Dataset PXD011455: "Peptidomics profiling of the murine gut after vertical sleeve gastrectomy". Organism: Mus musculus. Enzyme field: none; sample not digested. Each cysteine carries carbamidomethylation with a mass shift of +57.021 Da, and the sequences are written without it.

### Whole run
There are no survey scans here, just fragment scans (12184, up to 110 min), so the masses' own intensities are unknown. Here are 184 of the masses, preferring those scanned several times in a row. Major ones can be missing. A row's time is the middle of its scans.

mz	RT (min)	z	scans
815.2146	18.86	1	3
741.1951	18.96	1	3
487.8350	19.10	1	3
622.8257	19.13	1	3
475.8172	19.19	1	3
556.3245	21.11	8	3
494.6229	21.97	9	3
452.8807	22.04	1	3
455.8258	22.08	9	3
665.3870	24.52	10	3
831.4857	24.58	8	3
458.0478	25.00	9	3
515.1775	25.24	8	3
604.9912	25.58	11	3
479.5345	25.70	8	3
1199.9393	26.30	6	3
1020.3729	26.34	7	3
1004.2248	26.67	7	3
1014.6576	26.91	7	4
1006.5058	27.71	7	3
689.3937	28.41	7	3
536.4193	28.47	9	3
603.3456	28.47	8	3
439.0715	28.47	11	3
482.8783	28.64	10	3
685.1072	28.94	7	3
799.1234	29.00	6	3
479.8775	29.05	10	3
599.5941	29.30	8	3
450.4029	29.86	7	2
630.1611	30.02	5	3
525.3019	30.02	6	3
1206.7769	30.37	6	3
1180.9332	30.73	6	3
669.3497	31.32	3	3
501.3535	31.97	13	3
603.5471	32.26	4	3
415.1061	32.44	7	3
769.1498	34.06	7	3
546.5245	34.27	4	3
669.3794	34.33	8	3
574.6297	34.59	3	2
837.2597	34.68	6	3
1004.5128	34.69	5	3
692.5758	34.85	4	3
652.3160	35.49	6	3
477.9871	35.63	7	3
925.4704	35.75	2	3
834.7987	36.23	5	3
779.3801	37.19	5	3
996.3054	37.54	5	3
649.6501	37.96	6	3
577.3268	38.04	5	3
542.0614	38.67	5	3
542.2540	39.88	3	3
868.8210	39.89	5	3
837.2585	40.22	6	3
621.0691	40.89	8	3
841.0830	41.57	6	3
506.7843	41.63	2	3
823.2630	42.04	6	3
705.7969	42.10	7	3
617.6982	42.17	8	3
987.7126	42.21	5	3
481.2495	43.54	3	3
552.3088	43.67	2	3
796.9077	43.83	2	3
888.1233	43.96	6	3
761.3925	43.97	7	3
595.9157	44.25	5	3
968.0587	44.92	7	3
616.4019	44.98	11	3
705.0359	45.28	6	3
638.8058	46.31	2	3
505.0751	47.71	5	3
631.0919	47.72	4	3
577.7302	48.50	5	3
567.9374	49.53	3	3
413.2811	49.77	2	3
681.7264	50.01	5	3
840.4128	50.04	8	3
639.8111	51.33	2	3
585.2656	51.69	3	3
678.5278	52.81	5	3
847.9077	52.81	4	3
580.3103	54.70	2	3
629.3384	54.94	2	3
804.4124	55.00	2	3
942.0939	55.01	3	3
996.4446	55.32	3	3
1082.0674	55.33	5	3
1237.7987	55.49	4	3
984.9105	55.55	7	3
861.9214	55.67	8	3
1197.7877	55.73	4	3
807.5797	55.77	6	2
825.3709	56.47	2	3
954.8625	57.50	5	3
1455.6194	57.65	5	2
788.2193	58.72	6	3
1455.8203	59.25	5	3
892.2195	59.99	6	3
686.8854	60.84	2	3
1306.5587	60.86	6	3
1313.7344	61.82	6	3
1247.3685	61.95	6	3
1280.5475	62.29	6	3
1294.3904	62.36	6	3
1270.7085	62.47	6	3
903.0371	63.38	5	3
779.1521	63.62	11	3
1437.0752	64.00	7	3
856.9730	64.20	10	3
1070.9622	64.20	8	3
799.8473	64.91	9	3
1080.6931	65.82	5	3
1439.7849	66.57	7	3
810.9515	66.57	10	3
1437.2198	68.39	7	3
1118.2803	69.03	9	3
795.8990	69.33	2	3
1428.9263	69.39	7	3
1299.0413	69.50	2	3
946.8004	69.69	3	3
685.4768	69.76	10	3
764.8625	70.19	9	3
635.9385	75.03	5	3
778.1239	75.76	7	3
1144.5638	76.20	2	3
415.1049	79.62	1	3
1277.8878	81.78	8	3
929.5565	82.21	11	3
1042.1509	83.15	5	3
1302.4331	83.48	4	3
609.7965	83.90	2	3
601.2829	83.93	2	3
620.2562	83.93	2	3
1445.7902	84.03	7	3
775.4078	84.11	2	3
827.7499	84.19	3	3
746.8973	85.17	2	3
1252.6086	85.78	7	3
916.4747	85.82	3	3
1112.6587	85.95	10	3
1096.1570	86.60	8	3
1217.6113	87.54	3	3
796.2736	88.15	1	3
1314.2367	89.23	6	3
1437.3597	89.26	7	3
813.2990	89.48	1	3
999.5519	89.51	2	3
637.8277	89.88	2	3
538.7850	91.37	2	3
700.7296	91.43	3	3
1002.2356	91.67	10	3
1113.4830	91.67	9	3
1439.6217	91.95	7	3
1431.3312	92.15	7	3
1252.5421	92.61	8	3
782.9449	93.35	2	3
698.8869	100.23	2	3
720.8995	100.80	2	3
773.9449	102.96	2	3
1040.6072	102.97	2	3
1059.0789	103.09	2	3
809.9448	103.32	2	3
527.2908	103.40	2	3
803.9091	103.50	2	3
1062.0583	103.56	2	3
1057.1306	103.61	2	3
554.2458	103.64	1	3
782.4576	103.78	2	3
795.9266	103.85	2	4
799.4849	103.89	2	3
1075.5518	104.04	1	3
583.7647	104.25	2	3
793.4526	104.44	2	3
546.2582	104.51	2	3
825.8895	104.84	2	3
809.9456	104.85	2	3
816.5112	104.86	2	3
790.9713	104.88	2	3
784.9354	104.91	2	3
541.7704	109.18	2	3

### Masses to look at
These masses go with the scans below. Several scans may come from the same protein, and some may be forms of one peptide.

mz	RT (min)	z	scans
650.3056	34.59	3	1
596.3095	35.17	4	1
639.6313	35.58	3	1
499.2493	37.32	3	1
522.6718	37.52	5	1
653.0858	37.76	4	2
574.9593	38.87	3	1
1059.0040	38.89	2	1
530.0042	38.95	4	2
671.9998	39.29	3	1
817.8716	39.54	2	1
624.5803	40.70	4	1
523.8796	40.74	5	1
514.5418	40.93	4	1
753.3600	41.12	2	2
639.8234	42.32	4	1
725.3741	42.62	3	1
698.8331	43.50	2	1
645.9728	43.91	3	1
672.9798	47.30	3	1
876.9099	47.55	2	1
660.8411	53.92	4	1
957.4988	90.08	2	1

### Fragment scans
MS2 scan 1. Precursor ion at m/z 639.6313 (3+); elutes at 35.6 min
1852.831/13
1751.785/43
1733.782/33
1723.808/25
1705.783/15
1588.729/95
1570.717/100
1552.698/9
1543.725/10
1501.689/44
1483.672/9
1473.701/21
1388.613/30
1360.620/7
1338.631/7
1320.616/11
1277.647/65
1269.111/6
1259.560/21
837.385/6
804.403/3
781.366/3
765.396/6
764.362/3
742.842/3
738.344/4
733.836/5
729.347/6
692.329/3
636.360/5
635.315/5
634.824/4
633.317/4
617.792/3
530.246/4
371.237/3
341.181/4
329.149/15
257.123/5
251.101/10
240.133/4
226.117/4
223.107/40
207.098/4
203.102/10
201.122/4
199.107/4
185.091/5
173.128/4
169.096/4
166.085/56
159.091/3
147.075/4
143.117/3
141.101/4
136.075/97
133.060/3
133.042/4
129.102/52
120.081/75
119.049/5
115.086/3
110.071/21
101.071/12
Proposed sequence: SYQTNKERHDELSYF
Posterior probability: 90%
Other contenders: n/a
From: Cystatin-B (Cstb, Q62426)
Peaks accounted for:
101.07  immonium Q
110.07  immonium H
120.08  immonium F
136.08  immonium Y
166.09  y1
173.13  int. LS-CO
201.12  int. LS
223.11  a2
251.10  b2
329.15  y2
742.84  b12-NH3^2+
1259.56  b10
1360.62  a11
1388.61  b11
1473.70  a12
1483.67  b12-H2O
1501.69  b12
1570.72  b13-H2O
1588.73  b13
1733.78  b14-H2O
1751.79  b14

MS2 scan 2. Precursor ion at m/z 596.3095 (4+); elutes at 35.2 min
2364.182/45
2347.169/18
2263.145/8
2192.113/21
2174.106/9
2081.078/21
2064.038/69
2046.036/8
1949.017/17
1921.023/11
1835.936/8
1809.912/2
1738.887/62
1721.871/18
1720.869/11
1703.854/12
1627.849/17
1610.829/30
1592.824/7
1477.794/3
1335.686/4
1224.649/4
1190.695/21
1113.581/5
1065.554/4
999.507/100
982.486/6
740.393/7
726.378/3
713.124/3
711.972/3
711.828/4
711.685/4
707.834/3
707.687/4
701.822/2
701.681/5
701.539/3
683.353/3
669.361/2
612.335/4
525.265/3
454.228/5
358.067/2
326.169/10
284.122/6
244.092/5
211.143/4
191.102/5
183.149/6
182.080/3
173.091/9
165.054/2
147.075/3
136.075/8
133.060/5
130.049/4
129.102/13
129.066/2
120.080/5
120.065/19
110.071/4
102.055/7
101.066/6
Proposed sequence: GTRRHLYDPKLGTDQPLDQAT
Posterior probability: 90%
Other contenders: n/a
From: Calponin-1 (Cnn1, Q08091)
Peaks accounted for:
102.06  y1-H2O
110.07  immonium H
120.07  y1
136.08  immonium Y
173.09  y2-H2O
183.15  int. PL-CO
191.10  y2
211.14  int. PL
244.09  int. DQ
326.17  int. PLD
454.23  int. DQPL
525.27  int. PLDQA
612.34  int. PKLGTD
683.35  y13-H2O^2+
982.49  b8-NH3
999.51  b8
1224.65  b10
1477.79  b13-H2O
1592.82  b14-H2O
1610.83  b14
1720.87  b15-H2O
1721.87  b15-NH3
1738.89  b15
1835.94  b16
1921.02  a17
1949.02  b17
2046.04  b18-H2O
2064.04  b18
2174.11  b19-H2O
2192.11  b19
2263.15  b20

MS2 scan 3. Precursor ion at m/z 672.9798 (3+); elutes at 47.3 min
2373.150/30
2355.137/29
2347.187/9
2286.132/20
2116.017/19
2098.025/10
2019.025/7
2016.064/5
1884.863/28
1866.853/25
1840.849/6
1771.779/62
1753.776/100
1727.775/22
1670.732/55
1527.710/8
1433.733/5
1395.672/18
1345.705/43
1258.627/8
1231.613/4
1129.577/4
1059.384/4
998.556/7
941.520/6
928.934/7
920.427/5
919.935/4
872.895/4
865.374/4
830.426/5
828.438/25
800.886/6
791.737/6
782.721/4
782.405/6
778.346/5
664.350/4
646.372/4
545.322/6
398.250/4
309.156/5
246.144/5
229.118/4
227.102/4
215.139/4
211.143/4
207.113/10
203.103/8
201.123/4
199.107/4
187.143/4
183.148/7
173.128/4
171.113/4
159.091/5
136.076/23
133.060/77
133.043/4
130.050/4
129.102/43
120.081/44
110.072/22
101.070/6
Proposed sequence: RQIFEPGLGMEHCDTLN
Posterior probability: 99%
Other contenders: n/a
From: Calponin-1 (Cnn1, Q08091)
Peaks accounted for:
101.07  immonium Q
110.07  immonium H
120.08  immonium F
133.04  immonium C(cam)
133.06  y1
171.11  int. GL
187.14  int. TL-CO
199.11  int. EP-CO
215.14  int. TL
227.10  int. EP
229.12  y2-NH3
246.14  y2
398.25  b3
545.32  b4
778.35  b13^2+
828.44  b7
941.52  b8
998.56  b9
1059.38  y9-NH3
1129.58  b10
1258.63  b11
1395.67  b12
1670.73  b14
1753.78  b15-H2O
1771.78  b15
1866.85  b16-H2O
1884.86  b16

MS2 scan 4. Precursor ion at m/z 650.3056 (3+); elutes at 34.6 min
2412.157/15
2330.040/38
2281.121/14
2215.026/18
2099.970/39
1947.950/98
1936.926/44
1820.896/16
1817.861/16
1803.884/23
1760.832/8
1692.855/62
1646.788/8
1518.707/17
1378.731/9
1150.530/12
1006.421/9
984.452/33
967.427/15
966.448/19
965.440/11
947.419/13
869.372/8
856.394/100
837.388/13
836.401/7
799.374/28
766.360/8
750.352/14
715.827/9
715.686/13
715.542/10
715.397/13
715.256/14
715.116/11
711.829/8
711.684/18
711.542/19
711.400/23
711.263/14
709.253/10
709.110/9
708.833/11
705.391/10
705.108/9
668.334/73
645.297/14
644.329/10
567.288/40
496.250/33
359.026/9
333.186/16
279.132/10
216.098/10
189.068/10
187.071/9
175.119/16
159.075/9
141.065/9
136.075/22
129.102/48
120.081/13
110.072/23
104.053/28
Proposed sequence: MGTNKFASQQGMTAYGTR
Posterior probability: 99%
Other contenders: n/a
From: Calponin-1 (Cnn1, Q08091)
Peaks accounted for:
104.05  immonium M
120.08  immonium F
136.08  immonium Y
175.12  y1
189.07  b2
333.19  y3
496.25  y4
567.29  y5
668.33  y6
750.35  b7
799.37  y7
837.39  b8
856.39  y8
965.44  b9
966.45  y9-H2O
967.43  y9-NH3
984.45  y9
1150.53  b11
1760.83  y16
1817.86  y17

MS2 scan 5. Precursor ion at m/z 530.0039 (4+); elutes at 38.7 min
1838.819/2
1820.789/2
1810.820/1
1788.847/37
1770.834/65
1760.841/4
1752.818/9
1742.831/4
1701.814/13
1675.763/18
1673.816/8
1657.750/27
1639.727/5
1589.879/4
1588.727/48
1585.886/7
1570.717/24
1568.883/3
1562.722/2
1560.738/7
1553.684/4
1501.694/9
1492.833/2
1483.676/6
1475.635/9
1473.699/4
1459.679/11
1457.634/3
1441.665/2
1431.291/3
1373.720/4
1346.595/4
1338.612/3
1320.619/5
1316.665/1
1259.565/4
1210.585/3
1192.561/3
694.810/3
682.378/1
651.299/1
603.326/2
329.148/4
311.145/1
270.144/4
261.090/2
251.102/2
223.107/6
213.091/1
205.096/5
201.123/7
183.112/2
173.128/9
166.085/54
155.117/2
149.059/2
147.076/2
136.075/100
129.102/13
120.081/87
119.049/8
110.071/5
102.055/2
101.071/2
Against scan 1, the neutral mass is about 200.11 Da heavier. Recurring here: scan 1's y1 and y2. Moved by the same mass: scan 1's b10 to 1459.68 (b12 here), b11 to 1588.73 (b13 here), b12 to 1701.81 (b14 here), b13 to 1788.85 (b15 here).
Proposed sequence: LSSYQTNKERHDELSYF
Posterior probability: 90%
Other contenders: n/a
From: Cystatin-B (Cstb, Q62426)
Peaks accounted for:
101.07  immonium Q
102.06  immonium E
110.07  immonium H
120.08  immonium F
136.08  immonium Y
166.09  y1
173.13  a2
183.11  b2-H2O
201.12  b2
223.11  int. SY-CO
251.10  int. SY
270.14  b3-H2O
329.15  y2
1441.67  b12-H2O
1459.68  b12
1560.74  a13
1570.72  b13-H2O
1588.73  b13
1673.82  a14
1701.81  b14
1760.84  a15
1770.83  b15-H2O
1788.85  b15

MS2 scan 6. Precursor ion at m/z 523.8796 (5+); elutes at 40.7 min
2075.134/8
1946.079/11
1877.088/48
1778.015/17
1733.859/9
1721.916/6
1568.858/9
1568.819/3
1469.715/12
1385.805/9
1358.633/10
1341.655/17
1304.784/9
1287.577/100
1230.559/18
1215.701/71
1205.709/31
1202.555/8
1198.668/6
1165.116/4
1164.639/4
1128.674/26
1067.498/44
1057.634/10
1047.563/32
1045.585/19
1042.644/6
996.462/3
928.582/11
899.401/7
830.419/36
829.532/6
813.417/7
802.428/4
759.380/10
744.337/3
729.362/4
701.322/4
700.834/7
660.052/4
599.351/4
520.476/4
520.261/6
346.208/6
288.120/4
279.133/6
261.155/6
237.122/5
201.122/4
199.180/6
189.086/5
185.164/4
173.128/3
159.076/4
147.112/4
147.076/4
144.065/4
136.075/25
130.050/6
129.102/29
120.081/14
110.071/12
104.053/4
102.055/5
Proposed sequence: [+42.0106]-SSAHFNRGPAYGLSAEVKNKLAQK
Posterior probability: 99%
Other contenders: n/a
From: Calponin-1 (Cnn1, Q08091)
Peaks accounted for:
102.06  a1
110.07  immonium H
120.08  immonium F
129.10  y1-H2O
130.05  b1
136.08  immonium Y
147.11  y1
159.08  int. SA
173.13  int. LS-CO
189.09  a2
201.12  int. LS
288.12  b3
346.21  y3
520.48  prec-NH3^5+
599.35  y11-H2O^2+
700.83  b13^2+
829.53  y7
899.40  b8
928.58  y8
996.46  b9
1057.63  y9
1067.50  b10
1128.67  y10
1164.64  y21^2+
1198.67  y11-NH3
1215.70  y11
1230.56  b11
1287.58  b12
1385.81  y13

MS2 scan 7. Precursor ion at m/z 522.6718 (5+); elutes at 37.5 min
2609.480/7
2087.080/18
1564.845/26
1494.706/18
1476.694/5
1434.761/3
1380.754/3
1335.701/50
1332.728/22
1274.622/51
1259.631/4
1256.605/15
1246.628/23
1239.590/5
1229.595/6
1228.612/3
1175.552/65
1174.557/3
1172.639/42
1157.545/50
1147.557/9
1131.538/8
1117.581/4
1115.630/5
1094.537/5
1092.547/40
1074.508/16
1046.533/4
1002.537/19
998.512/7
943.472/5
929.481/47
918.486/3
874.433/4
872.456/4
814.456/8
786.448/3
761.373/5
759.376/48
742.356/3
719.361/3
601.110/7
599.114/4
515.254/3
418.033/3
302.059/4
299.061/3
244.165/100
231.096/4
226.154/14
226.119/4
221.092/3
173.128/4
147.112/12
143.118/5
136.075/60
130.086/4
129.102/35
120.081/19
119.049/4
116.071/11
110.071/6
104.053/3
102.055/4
Proposed sequence: GSNKGASQRGMTVYGLPRQVYDPK
Posterior probability: 90%
Other contenders: n/a
From: Calponin-1 (Cnn1, Q08091)
Peaks accounted for:
104.05  immonium M
129.10  y1-H2O
130.09  y1-NH3
136.08  immonium Y
147.11  y1
221.09  int. YG
226.15  y2-H2O
244.17  y2
515.25  b6
759.38  int. PRQVYD
943.47  b10
1002.54  y8
1074.51  b11
1147.56  a12
1157.55  b12-H2O
1172.64  y10
1175.55  b12
1246.63  a13
1256.61  b13-H2O
1274.62  b13
1335.70  y11
1434.76  y12
1476.69  b15-H2O
1494.71  b15

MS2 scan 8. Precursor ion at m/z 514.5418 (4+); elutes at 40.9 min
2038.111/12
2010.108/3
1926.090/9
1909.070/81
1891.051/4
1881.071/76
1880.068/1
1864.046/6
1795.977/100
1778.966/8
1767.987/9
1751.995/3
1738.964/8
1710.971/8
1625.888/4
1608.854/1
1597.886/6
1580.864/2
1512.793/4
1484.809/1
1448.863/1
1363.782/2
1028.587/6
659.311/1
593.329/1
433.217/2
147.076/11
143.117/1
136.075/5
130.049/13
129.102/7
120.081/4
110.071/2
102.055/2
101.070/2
Proposed sequence: RFEPEKLREGRNIIGLQ
Posterior probability: 99%
Other contenders: n/a
From: Calponin-1 (Cnn1, Q08091)
Peaks accounted for:
101.07  immonium Q
102.06  immonium E
120.08  immonium F
130.05  y1-NH3
147.08  y1
433.22  b3
659.31  b5
1484.81  a12
1512.79  b12
1597.89  a13
1608.85  b13-NH3
1625.89  b13
1710.97  a14
1738.96  b14
1767.99  a15
1778.97  b15-NH3
1795.98  b15
1881.07  a16
1891.05  b16-H2O
1909.07  b16

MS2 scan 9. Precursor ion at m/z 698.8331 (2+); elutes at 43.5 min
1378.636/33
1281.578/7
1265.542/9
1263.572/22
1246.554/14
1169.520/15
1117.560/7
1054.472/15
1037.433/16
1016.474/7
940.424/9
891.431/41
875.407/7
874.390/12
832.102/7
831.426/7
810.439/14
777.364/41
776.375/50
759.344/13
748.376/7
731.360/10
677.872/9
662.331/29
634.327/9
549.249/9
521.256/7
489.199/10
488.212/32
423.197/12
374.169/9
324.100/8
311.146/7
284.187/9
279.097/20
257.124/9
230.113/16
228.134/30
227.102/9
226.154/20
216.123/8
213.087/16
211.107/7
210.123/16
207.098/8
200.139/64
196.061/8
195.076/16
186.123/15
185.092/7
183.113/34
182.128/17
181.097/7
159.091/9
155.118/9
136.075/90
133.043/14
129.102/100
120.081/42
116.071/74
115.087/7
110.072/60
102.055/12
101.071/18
Proposed sequence: QVYDPKYCLNP
Posterior probability: 98%
Other contenders: n/a
From: Calponin-1 (Cnn1, Q08091)
Peaks accounted for:
101.07  a1
116.07  y1
133.04  immonium C(cam)
136.08  immonium Y
200.14  a2
210.12  b2-H2O
211.11  b2-NH3
213.09  y2-NH3
226.15  int. PK
228.13  b2
230.11  y2
279.10  int. YD
324.10  int. YC
374.17  b3-NH3
488.21  b4-H2O
489.20  b4-NH3
549.25  int. PKYC
662.33  int. PKYCL
731.36  b6
776.38  int. PKYCLN
777.36  y6-NH3
891.43  y7
1037.43  b8-NH3
1054.47  b8
1169.52  y9
1263.57  b10-H2O
1281.58  b10

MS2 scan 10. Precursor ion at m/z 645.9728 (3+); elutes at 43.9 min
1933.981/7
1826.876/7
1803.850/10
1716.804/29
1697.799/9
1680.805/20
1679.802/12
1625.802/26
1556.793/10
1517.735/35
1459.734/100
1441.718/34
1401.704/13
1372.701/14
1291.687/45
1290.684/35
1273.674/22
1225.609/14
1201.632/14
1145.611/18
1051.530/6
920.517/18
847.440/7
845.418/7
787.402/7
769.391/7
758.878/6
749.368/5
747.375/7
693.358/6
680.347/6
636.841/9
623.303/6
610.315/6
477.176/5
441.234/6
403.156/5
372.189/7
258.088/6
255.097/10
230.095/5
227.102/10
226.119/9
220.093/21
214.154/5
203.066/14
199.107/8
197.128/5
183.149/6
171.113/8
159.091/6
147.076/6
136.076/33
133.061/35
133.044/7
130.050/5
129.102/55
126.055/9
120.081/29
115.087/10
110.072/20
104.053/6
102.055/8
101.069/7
Proposed sequence: TPIEKWRAQDFSPCSN
Posterior probability: 99%
Other contenders: n/a
From: Mucin-2 (Fcgbp, E9Q9C6)
Peaks accounted for:
101.07  immonium Q
102.06  immonium E
120.08  immonium F
133.04  immonium C(cam)
133.06  y1
159.09  immonium W
171.11  a2
199.11  b2
203.07  y2-NH3
220.09  y2
441.23  b4
477.18  y4
1372.70  b11
1441.72  b12-H2O
1459.73  b12
1556.79  b13
1716.80  b14
1803.85  b15

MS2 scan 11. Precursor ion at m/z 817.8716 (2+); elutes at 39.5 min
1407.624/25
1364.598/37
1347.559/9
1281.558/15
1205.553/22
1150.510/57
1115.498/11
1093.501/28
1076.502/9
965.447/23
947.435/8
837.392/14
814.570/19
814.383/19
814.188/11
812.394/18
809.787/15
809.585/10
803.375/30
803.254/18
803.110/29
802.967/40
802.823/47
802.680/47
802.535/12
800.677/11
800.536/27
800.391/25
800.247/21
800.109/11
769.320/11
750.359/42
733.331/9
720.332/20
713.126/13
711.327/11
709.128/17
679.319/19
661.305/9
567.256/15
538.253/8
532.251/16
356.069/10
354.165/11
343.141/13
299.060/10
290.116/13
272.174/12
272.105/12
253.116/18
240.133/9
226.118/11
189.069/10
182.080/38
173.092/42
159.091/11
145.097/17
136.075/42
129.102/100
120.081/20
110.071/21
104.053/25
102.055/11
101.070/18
Relative to scan 4, this peptide measures about 314.17 Da lighter. Recurring here: that scan's b2, b7, b8, b9 and b11. Moved by the same mass: that scan's y4 to 182.08 (y1 here), y5 to 253.12 (y2 here), y6 to 354.17 (y3 here).
Proposed sequence: MGTNKFASQQGMTAY
Posterior probability: 99%
Other contenders: n/a
From: Calponin-1 (Cnn1, Q08091)
Peaks accounted for:
101.07  immonium Q
104.05  immonium M
120.08  immonium F
136.08  immonium Y
182.08  y1
189.07  b2
253.12  y2
272.11  b3-H2O
290.12  b3
354.17  y3
532.25  b5
538.25  b10-H2O^2+
567.26  b11-NH3^2+
661.31  b6-H2O
679.32  b6
733.33  b7-NH3
750.36  b7
837.39  b8
947.44  b9-H2O
965.45  b9
1093.50  b10
1150.51  b11
1281.56  b12
1364.60  b13-H2O

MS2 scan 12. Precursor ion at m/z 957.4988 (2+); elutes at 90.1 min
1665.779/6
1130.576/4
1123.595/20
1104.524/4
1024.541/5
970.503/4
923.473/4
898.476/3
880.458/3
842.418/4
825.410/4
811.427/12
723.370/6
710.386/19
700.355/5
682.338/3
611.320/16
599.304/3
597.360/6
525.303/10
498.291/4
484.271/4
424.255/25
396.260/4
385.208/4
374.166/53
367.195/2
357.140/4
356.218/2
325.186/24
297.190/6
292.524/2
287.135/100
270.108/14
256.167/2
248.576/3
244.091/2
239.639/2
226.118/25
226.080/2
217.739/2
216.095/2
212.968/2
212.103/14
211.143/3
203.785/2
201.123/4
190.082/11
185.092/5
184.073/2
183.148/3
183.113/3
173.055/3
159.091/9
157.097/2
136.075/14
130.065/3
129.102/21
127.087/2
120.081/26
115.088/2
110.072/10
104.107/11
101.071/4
Proposed sequence: [+42.0106]-MIPQVVTSETVTVISPNG
Posterior probability: 90%
Other contenders: n/a
From: Membrane-spanning 4-domains subfamily A member 6D (Ms4a6d, Q99N07)
Peaks accounted for:
101.07  immonium Q
157.10  int. SP-CO
173.06  y2-NH3
183.11  int. VT-H2O
183.15  int. IP-CO
185.09  int. SP
190.08  y2
201.12  int. VT
211.14  int. IP
212.10  int. PN
226.12  int. PQ
270.11  y3-NH3
287.14  y3
325.19  int. PQV
357.14  y4-NH3
374.17  y4
424.26  int. PQVV
525.30  int. PQVVT
611.32  b5
710.39  b6
811.43  b7
880.46  b8-H2O
898.48  b8

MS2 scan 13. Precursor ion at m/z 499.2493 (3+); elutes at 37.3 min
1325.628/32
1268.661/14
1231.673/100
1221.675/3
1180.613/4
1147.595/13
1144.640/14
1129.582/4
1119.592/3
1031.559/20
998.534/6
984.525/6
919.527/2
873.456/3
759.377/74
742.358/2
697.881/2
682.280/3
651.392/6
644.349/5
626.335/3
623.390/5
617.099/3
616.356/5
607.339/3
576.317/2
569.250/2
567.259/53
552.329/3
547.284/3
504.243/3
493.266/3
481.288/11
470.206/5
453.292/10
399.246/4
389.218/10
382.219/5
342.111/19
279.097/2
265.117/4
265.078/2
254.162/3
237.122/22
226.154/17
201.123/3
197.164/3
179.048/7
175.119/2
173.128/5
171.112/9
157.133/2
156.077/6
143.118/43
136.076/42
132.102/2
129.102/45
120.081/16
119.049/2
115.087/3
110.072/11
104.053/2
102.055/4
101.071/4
Proposed sequence: GLPRQVYDPKYC
Posterior probability: 99%
Other contenders: n/a
From: Calponin-1 (Cnn1, Q08091)
Peaks accounted for:
101.07  immonium Q
136.08  immonium Y
143.12  a2
171.11  b2
179.05  y1
342.11  y2
382.22  int. PRQ
389.22  int. PKY
470.21  y3
481.29  int. PRQV
504.24  int. YDPK
552.33  b5
567.26  y4
644.35  int. PRQVY
651.39  b6
682.28  y5
759.38  int. PRQVYD
1325.63  y10

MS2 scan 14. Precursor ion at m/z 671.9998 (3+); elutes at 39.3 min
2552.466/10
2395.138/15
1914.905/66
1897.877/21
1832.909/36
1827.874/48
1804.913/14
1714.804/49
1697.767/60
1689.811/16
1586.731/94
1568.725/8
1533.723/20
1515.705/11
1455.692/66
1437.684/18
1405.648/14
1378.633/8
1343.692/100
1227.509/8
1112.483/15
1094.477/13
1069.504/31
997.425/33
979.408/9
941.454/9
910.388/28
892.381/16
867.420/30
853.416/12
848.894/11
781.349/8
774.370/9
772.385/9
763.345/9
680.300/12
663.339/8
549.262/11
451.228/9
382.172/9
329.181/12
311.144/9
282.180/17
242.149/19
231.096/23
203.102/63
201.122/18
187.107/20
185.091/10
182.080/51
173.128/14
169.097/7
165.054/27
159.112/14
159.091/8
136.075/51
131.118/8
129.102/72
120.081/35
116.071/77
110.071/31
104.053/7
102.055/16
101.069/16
Proposed sequence: VSLQMGSNKGASQRGMTVY
Posterior probability: 99%
Other contenders: n/a
From: Calponin-1 (Cnn1, Q08091)
Peaks accounted for:
101.07  immonium Q
104.05  immonium M
136.08  immonium Y
159.11  a2
169.10  b2-H2O
173.13  int. SL-CO
182.08  y1
187.11  b2
201.12  int. SL
242.15  int. LQ
282.18  b3-H2O
329.18  int. SLQ
848.89  y16-H2O^2+
867.42  b17^2+
941.45  y8
1069.50  y10
1437.68  y14-H2O
1455.69  y14
1568.73  y15-H2O
1586.73  y15
1697.77  y16-NH3
1714.80  y16
1804.91  a18
1827.87  y17
1832.91  b18
1897.88  y18-NH3
1914.91  y18

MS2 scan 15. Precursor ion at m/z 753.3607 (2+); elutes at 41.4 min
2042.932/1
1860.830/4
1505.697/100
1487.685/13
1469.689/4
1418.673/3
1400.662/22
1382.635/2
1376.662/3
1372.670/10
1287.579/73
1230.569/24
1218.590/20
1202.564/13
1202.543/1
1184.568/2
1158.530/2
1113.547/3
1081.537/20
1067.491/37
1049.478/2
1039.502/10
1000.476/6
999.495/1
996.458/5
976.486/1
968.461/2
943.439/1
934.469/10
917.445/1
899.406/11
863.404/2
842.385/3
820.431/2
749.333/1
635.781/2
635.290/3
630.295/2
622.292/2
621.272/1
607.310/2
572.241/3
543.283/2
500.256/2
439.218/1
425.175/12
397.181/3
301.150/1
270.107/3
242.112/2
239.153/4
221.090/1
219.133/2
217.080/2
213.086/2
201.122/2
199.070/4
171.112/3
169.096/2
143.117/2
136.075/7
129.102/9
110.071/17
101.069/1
Relative to scan 6, the neutral mass is about 1109.65 Da lighter. Recurring here: scan 6's b8, b9, b10 and b12.
Proposed sequence: [+42.0106]-SSAHFNRGPAYGLS
Posterior probability: 99%
Other contenders: n/a
From: Calponin-1 (Cnn1, Q08091)
Peaks accounted for:
110.07  immonium H
136.08  immonium Y
143.12  int. GL-CO
169.10  int. PA
171.11  int. GL
199.07  b2-H2O
201.12  y2-H2O
217.08  b2
219.13  y2
221.09  int. YG
270.11  b3-H2O
397.18  a4
425.18  b4
439.22  y4
572.24  b5
607.31  y6
635.29  b12-H2O^2+
635.78  b12-NH3^2+
820.43  y8
842.39  b7
899.41  b8
917.45  y9-NH3
934.47  y9
968.46  a9
996.46  b9
1039.50  a10
1049.48  b10-H2O
1067.49  b10
1081.54  y10
1218.59  y11
1287.58  b12
1372.67  a13
1376.66  y13
1400.66  b13
1505.70  prec

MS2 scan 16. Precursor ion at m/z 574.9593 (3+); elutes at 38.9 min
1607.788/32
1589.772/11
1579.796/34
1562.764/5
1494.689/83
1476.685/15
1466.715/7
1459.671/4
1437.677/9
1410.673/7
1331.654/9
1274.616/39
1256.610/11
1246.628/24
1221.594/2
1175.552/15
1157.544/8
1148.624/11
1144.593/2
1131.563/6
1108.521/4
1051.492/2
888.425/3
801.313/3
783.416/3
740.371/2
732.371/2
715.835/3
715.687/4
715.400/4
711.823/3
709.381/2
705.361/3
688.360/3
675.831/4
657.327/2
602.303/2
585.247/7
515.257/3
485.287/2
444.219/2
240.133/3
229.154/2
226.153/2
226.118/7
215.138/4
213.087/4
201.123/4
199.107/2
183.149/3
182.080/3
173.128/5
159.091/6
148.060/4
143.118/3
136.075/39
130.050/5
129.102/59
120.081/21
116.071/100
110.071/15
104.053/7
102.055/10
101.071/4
Against scan 7, this peptide measures about 886.47 Da lighter. Shared peaks include that scan's b6, b12, b13 and b15. Shifted by that mass: scan 7's y8 to 116.07 (y1 here).
Proposed sequence: GSNKGASQRGMTVYGLP
Posterior probability: 90%
Other contenders: n/a
From: Calponin-1 (Cnn1, Q08091)
Peaks accounted for:
101.07  immonium Q
104.05  immonium M
116.07  y1
136.08  immonium Y
173.13  int. TV-CO
201.12  int. TV
229.15  y2
444.22  b5
515.26  b6
1157.54  b12-H2O
1175.55  b12
1246.63  a13
1256.61  b13-H2O
1274.62  b13
1437.68  b14
1466.72  a15
1476.69  b15-H2O
1494.69  b15
1579.80  a16
1589.77  b16-H2O
1607.79  b16

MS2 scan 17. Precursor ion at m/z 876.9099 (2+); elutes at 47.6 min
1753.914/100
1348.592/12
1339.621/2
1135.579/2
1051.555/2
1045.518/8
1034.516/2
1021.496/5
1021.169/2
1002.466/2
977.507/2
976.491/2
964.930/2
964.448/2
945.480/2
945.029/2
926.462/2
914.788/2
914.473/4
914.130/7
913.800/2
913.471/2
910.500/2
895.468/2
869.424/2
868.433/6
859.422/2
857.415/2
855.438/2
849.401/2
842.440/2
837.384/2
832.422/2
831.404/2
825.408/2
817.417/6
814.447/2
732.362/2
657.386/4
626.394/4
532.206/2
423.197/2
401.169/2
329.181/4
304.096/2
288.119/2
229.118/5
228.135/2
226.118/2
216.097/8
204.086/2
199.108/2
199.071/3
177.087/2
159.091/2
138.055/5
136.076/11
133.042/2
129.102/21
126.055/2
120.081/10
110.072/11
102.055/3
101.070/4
Proposed sequence: SQLKTVCVEMGDVESA
Posterior probability: 90%
Other contenders: n/a
From: 4-trimethylaminobutyraldehyde dehydrogenase (Aldh9a1, Q9JLJ2)
Peaks accounted for:
101.07  immonium Q
102.06  immonium E
133.04  immonium C(cam)
177.09  y2
199.07  b2-NH3
216.10  b2
288.12  y3-H2O
329.18  b3
657.39  b6
817.42  b7
1045.52  b9
1348.59  b12

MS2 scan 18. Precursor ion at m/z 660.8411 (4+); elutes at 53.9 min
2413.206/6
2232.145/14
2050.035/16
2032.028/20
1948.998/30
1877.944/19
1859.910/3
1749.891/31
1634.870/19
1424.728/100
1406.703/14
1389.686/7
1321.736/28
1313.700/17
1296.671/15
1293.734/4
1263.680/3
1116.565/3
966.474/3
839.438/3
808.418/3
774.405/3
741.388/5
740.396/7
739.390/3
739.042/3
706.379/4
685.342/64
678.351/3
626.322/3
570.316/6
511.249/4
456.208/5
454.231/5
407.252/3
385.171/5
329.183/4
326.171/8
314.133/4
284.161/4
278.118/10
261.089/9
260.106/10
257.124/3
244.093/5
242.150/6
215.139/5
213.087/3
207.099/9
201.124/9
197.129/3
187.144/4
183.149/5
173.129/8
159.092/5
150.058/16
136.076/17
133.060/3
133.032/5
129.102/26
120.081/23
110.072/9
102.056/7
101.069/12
Proposed sequence: RHLYDPKLGTDQPLDQATISLQM
Posterior probability: 99%
Other contenders: n/a
From: Calponin-1 (Cnn1, Q08091)
Peaks accounted for:
110.07  immonium H
136.08  immonium Y
150.06  y1
173.13  int. IS-CO
187.14  int. TI-CO
197.13  int. TI-H2O
201.12  int. IS
213.09  int. DP
215.14  int. TI
242.15  int. LQ
244.09  int. DQ
260.11  y2-H2O
261.09  y2-NH3
278.12  y2
326.17  int. PLD
329.18  int. SLQ
407.25  b3
454.23  int. DQPL
570.32  b4
685.34  b5
1116.57  b20-H2O^2+
1296.67  b11
1424.73  b12
1634.87  b14
1749.89  b15
1877.94  b16
1949.00  b17
2032.03  b18-H2O
2050.04  b18
2232.15  b20-H2O

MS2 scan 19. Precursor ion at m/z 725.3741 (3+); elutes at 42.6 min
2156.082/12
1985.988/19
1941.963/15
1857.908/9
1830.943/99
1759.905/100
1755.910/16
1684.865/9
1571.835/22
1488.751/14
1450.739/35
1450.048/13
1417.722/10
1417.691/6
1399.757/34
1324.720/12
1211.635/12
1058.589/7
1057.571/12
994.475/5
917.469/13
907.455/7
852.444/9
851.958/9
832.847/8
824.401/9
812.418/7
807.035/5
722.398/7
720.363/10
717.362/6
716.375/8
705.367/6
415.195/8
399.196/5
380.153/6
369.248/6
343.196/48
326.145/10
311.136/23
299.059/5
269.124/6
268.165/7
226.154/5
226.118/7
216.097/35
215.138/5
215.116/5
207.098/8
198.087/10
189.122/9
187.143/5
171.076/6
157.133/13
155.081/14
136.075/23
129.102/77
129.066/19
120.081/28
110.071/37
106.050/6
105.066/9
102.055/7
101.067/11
Proposed sequence: GASQAGMTAPGTKRQIFEPGLG
Posterior probability: 90%
Other contenders: n/a
From: Calponin-1 (Cnn1, Q08091)
Peaks accounted for:
102.06  immonium E
120.08  immonium F
129.07  b2
155.08  int. PG
189.12  y2
198.09  b3-H2O
216.10  b3
226.12  int. APG
268.17  int. PGL
326.15  b4-H2O
343.20  y4
415.20  b5
851.96  y16^2+
907.46  b18-H2O^2+
1399.76  y13
1571.84  y15
1684.87  b17-H2O
1759.91  y17
1830.94  y18
1941.96  y19-NH3
1985.99  b20

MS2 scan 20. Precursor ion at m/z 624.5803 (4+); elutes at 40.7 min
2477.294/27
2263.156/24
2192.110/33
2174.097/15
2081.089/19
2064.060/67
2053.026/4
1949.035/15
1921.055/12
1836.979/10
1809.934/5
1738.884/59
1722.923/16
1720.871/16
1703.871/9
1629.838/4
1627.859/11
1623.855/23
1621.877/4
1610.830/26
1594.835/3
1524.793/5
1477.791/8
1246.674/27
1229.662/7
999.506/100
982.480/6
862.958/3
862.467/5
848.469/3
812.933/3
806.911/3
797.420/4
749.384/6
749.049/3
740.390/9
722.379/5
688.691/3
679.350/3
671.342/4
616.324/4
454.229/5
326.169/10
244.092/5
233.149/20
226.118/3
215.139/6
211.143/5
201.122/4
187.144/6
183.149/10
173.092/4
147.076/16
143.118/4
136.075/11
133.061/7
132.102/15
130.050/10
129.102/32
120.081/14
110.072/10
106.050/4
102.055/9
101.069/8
Compared with scan 2, the neutral mass is about 113.08 Da heavier. Shared peaks include scan 2's b8, b14, b15, b17, b18, b19 and b20. Moved by the same mass: that scan's y1 to 233.15 (y2 here).
Proposed sequence: GTRRHLYDPKLGTDQPLDQATI
Posterior probability: 90%
Other contenders: n/a
From: Calponin-1 (Cnn1, Q08091)
Peaks accounted for:
101.07  immonium Q
110.07  immonium H
132.10  y1
136.08  immonium Y
173.09  int. AT
183.15  int. PL-CO
211.14  int. PL
215.14  y2-H2O
226.12  int. QP
233.15  y2
244.09  int. DQ
326.17  int. PLD
454.23  int. DQPL
688.69  b18^3+
740.39  y7-NH3
982.48  b8-NH3
999.51  b8
1477.79  b13-H2O
1610.83  b14
1720.87  b15-H2O
1738.88  b15
1949.04  b17
2064.06  b18
2174.10  b19-H2O
2192.11  b19
2263.16  b20

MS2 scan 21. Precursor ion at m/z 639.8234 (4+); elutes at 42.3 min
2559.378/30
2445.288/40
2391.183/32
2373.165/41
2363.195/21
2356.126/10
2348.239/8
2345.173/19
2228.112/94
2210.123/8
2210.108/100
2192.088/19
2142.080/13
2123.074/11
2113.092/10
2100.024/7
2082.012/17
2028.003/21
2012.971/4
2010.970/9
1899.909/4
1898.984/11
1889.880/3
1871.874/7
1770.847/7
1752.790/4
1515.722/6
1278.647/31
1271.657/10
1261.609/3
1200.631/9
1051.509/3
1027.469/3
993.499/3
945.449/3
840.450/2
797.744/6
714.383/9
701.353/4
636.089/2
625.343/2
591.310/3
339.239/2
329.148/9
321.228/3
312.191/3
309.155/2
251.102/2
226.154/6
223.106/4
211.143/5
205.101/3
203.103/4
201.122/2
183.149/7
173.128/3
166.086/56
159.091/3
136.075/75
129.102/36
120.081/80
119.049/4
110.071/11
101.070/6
Relative to scan 5, the neutral mass is about 439.28 Da heavier. Recurring here: scan 5's y1 and y2. Shifted by that mass: that scan's b12 to 1898.98 (b16 here), b13 to 2028.00 (b17 here), b15 to 2228.11 (b19 here).
Proposed sequence: KPLTLSSYQTNKERHDELSYF
Posterior probability: 90%
Other contenders: n/a
From: Cystatin-B (Cstb, Q62426)
Peaks accounted for:
101.07  immonium Q
110.07  immonium H
120.08  immonium F
136.08  immonium Y
166.09  y1
173.13  int. LS-CO
183.15  int. PL-CO
201.12  int. LS
211.14  int. PL
223.11  int. SY-CO
226.15  b2
251.10  int. SY
312.19  b6-NH3^2+
321.23  b3-H2O
329.15  y2
339.24  b3
797.74  b20^3+
1898.98  b16
2010.97  b17-NH3
2028.00  b17
2123.07  b18-H2O
2210.12  b19-H2O
2228.11  b19
2363.20  a20
2373.17  b20-H2O
2391.18  b20

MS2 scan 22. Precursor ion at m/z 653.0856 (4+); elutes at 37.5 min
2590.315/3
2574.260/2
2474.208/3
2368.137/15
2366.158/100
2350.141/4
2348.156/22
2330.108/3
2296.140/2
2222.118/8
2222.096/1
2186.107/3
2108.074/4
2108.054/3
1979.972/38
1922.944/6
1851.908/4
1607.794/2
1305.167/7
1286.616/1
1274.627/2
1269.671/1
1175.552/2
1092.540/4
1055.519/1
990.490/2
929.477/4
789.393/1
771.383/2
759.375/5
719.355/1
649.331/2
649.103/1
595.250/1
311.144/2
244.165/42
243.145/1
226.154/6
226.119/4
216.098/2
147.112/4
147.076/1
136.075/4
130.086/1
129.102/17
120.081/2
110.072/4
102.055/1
Same neutral mass as scan 7, in a different charge state and at about the same time. Recurring here: scan 7's b12, b13, y1 and y2.
Proposed sequence: GSNKGASQRGMTVYGLPRQVYDPK
Posterior probability: 90%
Other contenders: n/a
From: Calponin-1 (Cnn1, Q08091)
Peaks accounted for:
129.10  y1-H2O
130.09  y1-NH3
136.08  immonium Y
147.11  y1
216.10  int. SQ
226.15  y2-H2O
243.15  int. NK
244.17  y2
719.36  b14^2+
759.38  int. PRQVYD
789.39  b22^3+
1175.55  b12
1274.63  b13
1305.17  prec^2+
1607.79  b16
2348.16  b22-H2O
2366.16  b22

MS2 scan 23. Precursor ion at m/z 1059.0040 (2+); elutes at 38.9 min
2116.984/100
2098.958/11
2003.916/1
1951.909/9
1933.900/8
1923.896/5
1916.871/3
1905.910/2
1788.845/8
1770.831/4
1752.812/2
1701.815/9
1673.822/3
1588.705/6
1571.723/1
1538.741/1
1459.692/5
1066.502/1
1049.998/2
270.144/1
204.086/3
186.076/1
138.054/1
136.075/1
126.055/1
Same neutral mass as scan 5, at another charge and at about the same time. The peaks in common include that scan's b12, b14 and b15.
Proposed sequence: LSSYQTNKERHDELSYF
Posterior probability: 99%
Other contenders: n/a
From: Cystatin-B (Cstb, Q62426)
Peaks accounted for:
136.08  immonium Y
270.14  b3-H2O
1050.00  prec-H2O^2+
1066.50  y8
1459.69  b12
1571.72  b13-NH3
1673.82  a14
1701.82  b14
1770.83  b15-H2O
1788.85  b15
1916.87  y15
1933.90  b16-H2O
1951.91  b16
2003.92  y16
2116.98  prec

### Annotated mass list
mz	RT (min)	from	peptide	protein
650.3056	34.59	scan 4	MGTNKFASQQGMTAYGTR	Cnn1
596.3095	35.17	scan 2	GTRRHLYDPKLGTDQPLDQAT	Cnn1
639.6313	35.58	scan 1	SYQTNKERHDELSYF	Cstb
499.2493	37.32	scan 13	GLPRQVYDPKYC	Cnn1
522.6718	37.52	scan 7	GSNKGASQRGMTVYGLPRQVYDPK	Cnn1
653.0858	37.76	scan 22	GSNKGASQRGMTVYGLPRQVYDPK	Cnn1
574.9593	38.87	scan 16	GSNKGASQRGMTVYGLP	Cnn1
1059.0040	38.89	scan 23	LSSYQTNKERHDELSYF	Cstb
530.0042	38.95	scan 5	LSSYQTNKERHDELSYF	Cstb
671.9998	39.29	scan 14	VSLQMGSNKGASQRGMTVY	Cnn1
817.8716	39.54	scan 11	MGTNKFASQQGMTAY	Cnn1
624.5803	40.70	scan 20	GTRRHLYDPKLGTDQPLDQATI	Cnn1
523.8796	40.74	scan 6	[+42.0106]-SSAHFNRGPAYGLSAEVKNKLAQK	Cnn1
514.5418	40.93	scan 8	RFEPEKLREGRNIIGLQ	Cnn1
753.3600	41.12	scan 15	[+42.0106]-SSAHFNRGPAYGLS	Cnn1
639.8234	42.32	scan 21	KPLTLSSYQTNKERHDELSYF	Cstb
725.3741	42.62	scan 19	GASQAGMTAPGTKRQIFEPGLG	Cnn1
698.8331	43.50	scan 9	QVYDPKYCLNP	Cnn1
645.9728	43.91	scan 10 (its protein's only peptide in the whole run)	TPIEKWRAQDFSPCSN	Fcgbp (rests on one peptide)
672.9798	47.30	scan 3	RQIFEPGLGMEHCDTLN	Cnn1
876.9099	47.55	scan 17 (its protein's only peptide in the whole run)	SQLKTVCVEMGDVESA	Aldh9a1 (rests on one peptide)
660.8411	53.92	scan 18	RHLYDPKLGTDQPLDQATISLQM	Cnn1
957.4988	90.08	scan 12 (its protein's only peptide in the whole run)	[+42.0106]-MIPQVVTSETVTVISPNG	Ms4a6d (rests on one peptide)

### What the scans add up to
- Scans 1, 5, 21 and 23: 3 peptides of Cystatin-B (Cstb, Q62426). These scans cover residues 78-98 of its 98 residues.
- Scans 2, 3, 4, 6, 7, 8, 9, 11, 13, 14, 15, 16, 18, 19, 20 and 22: 15 peptides of Calponin-1 (Cnn1, Q08091). These scans cover residues 2-25, 151-208 and 213-276 of its 297 residues.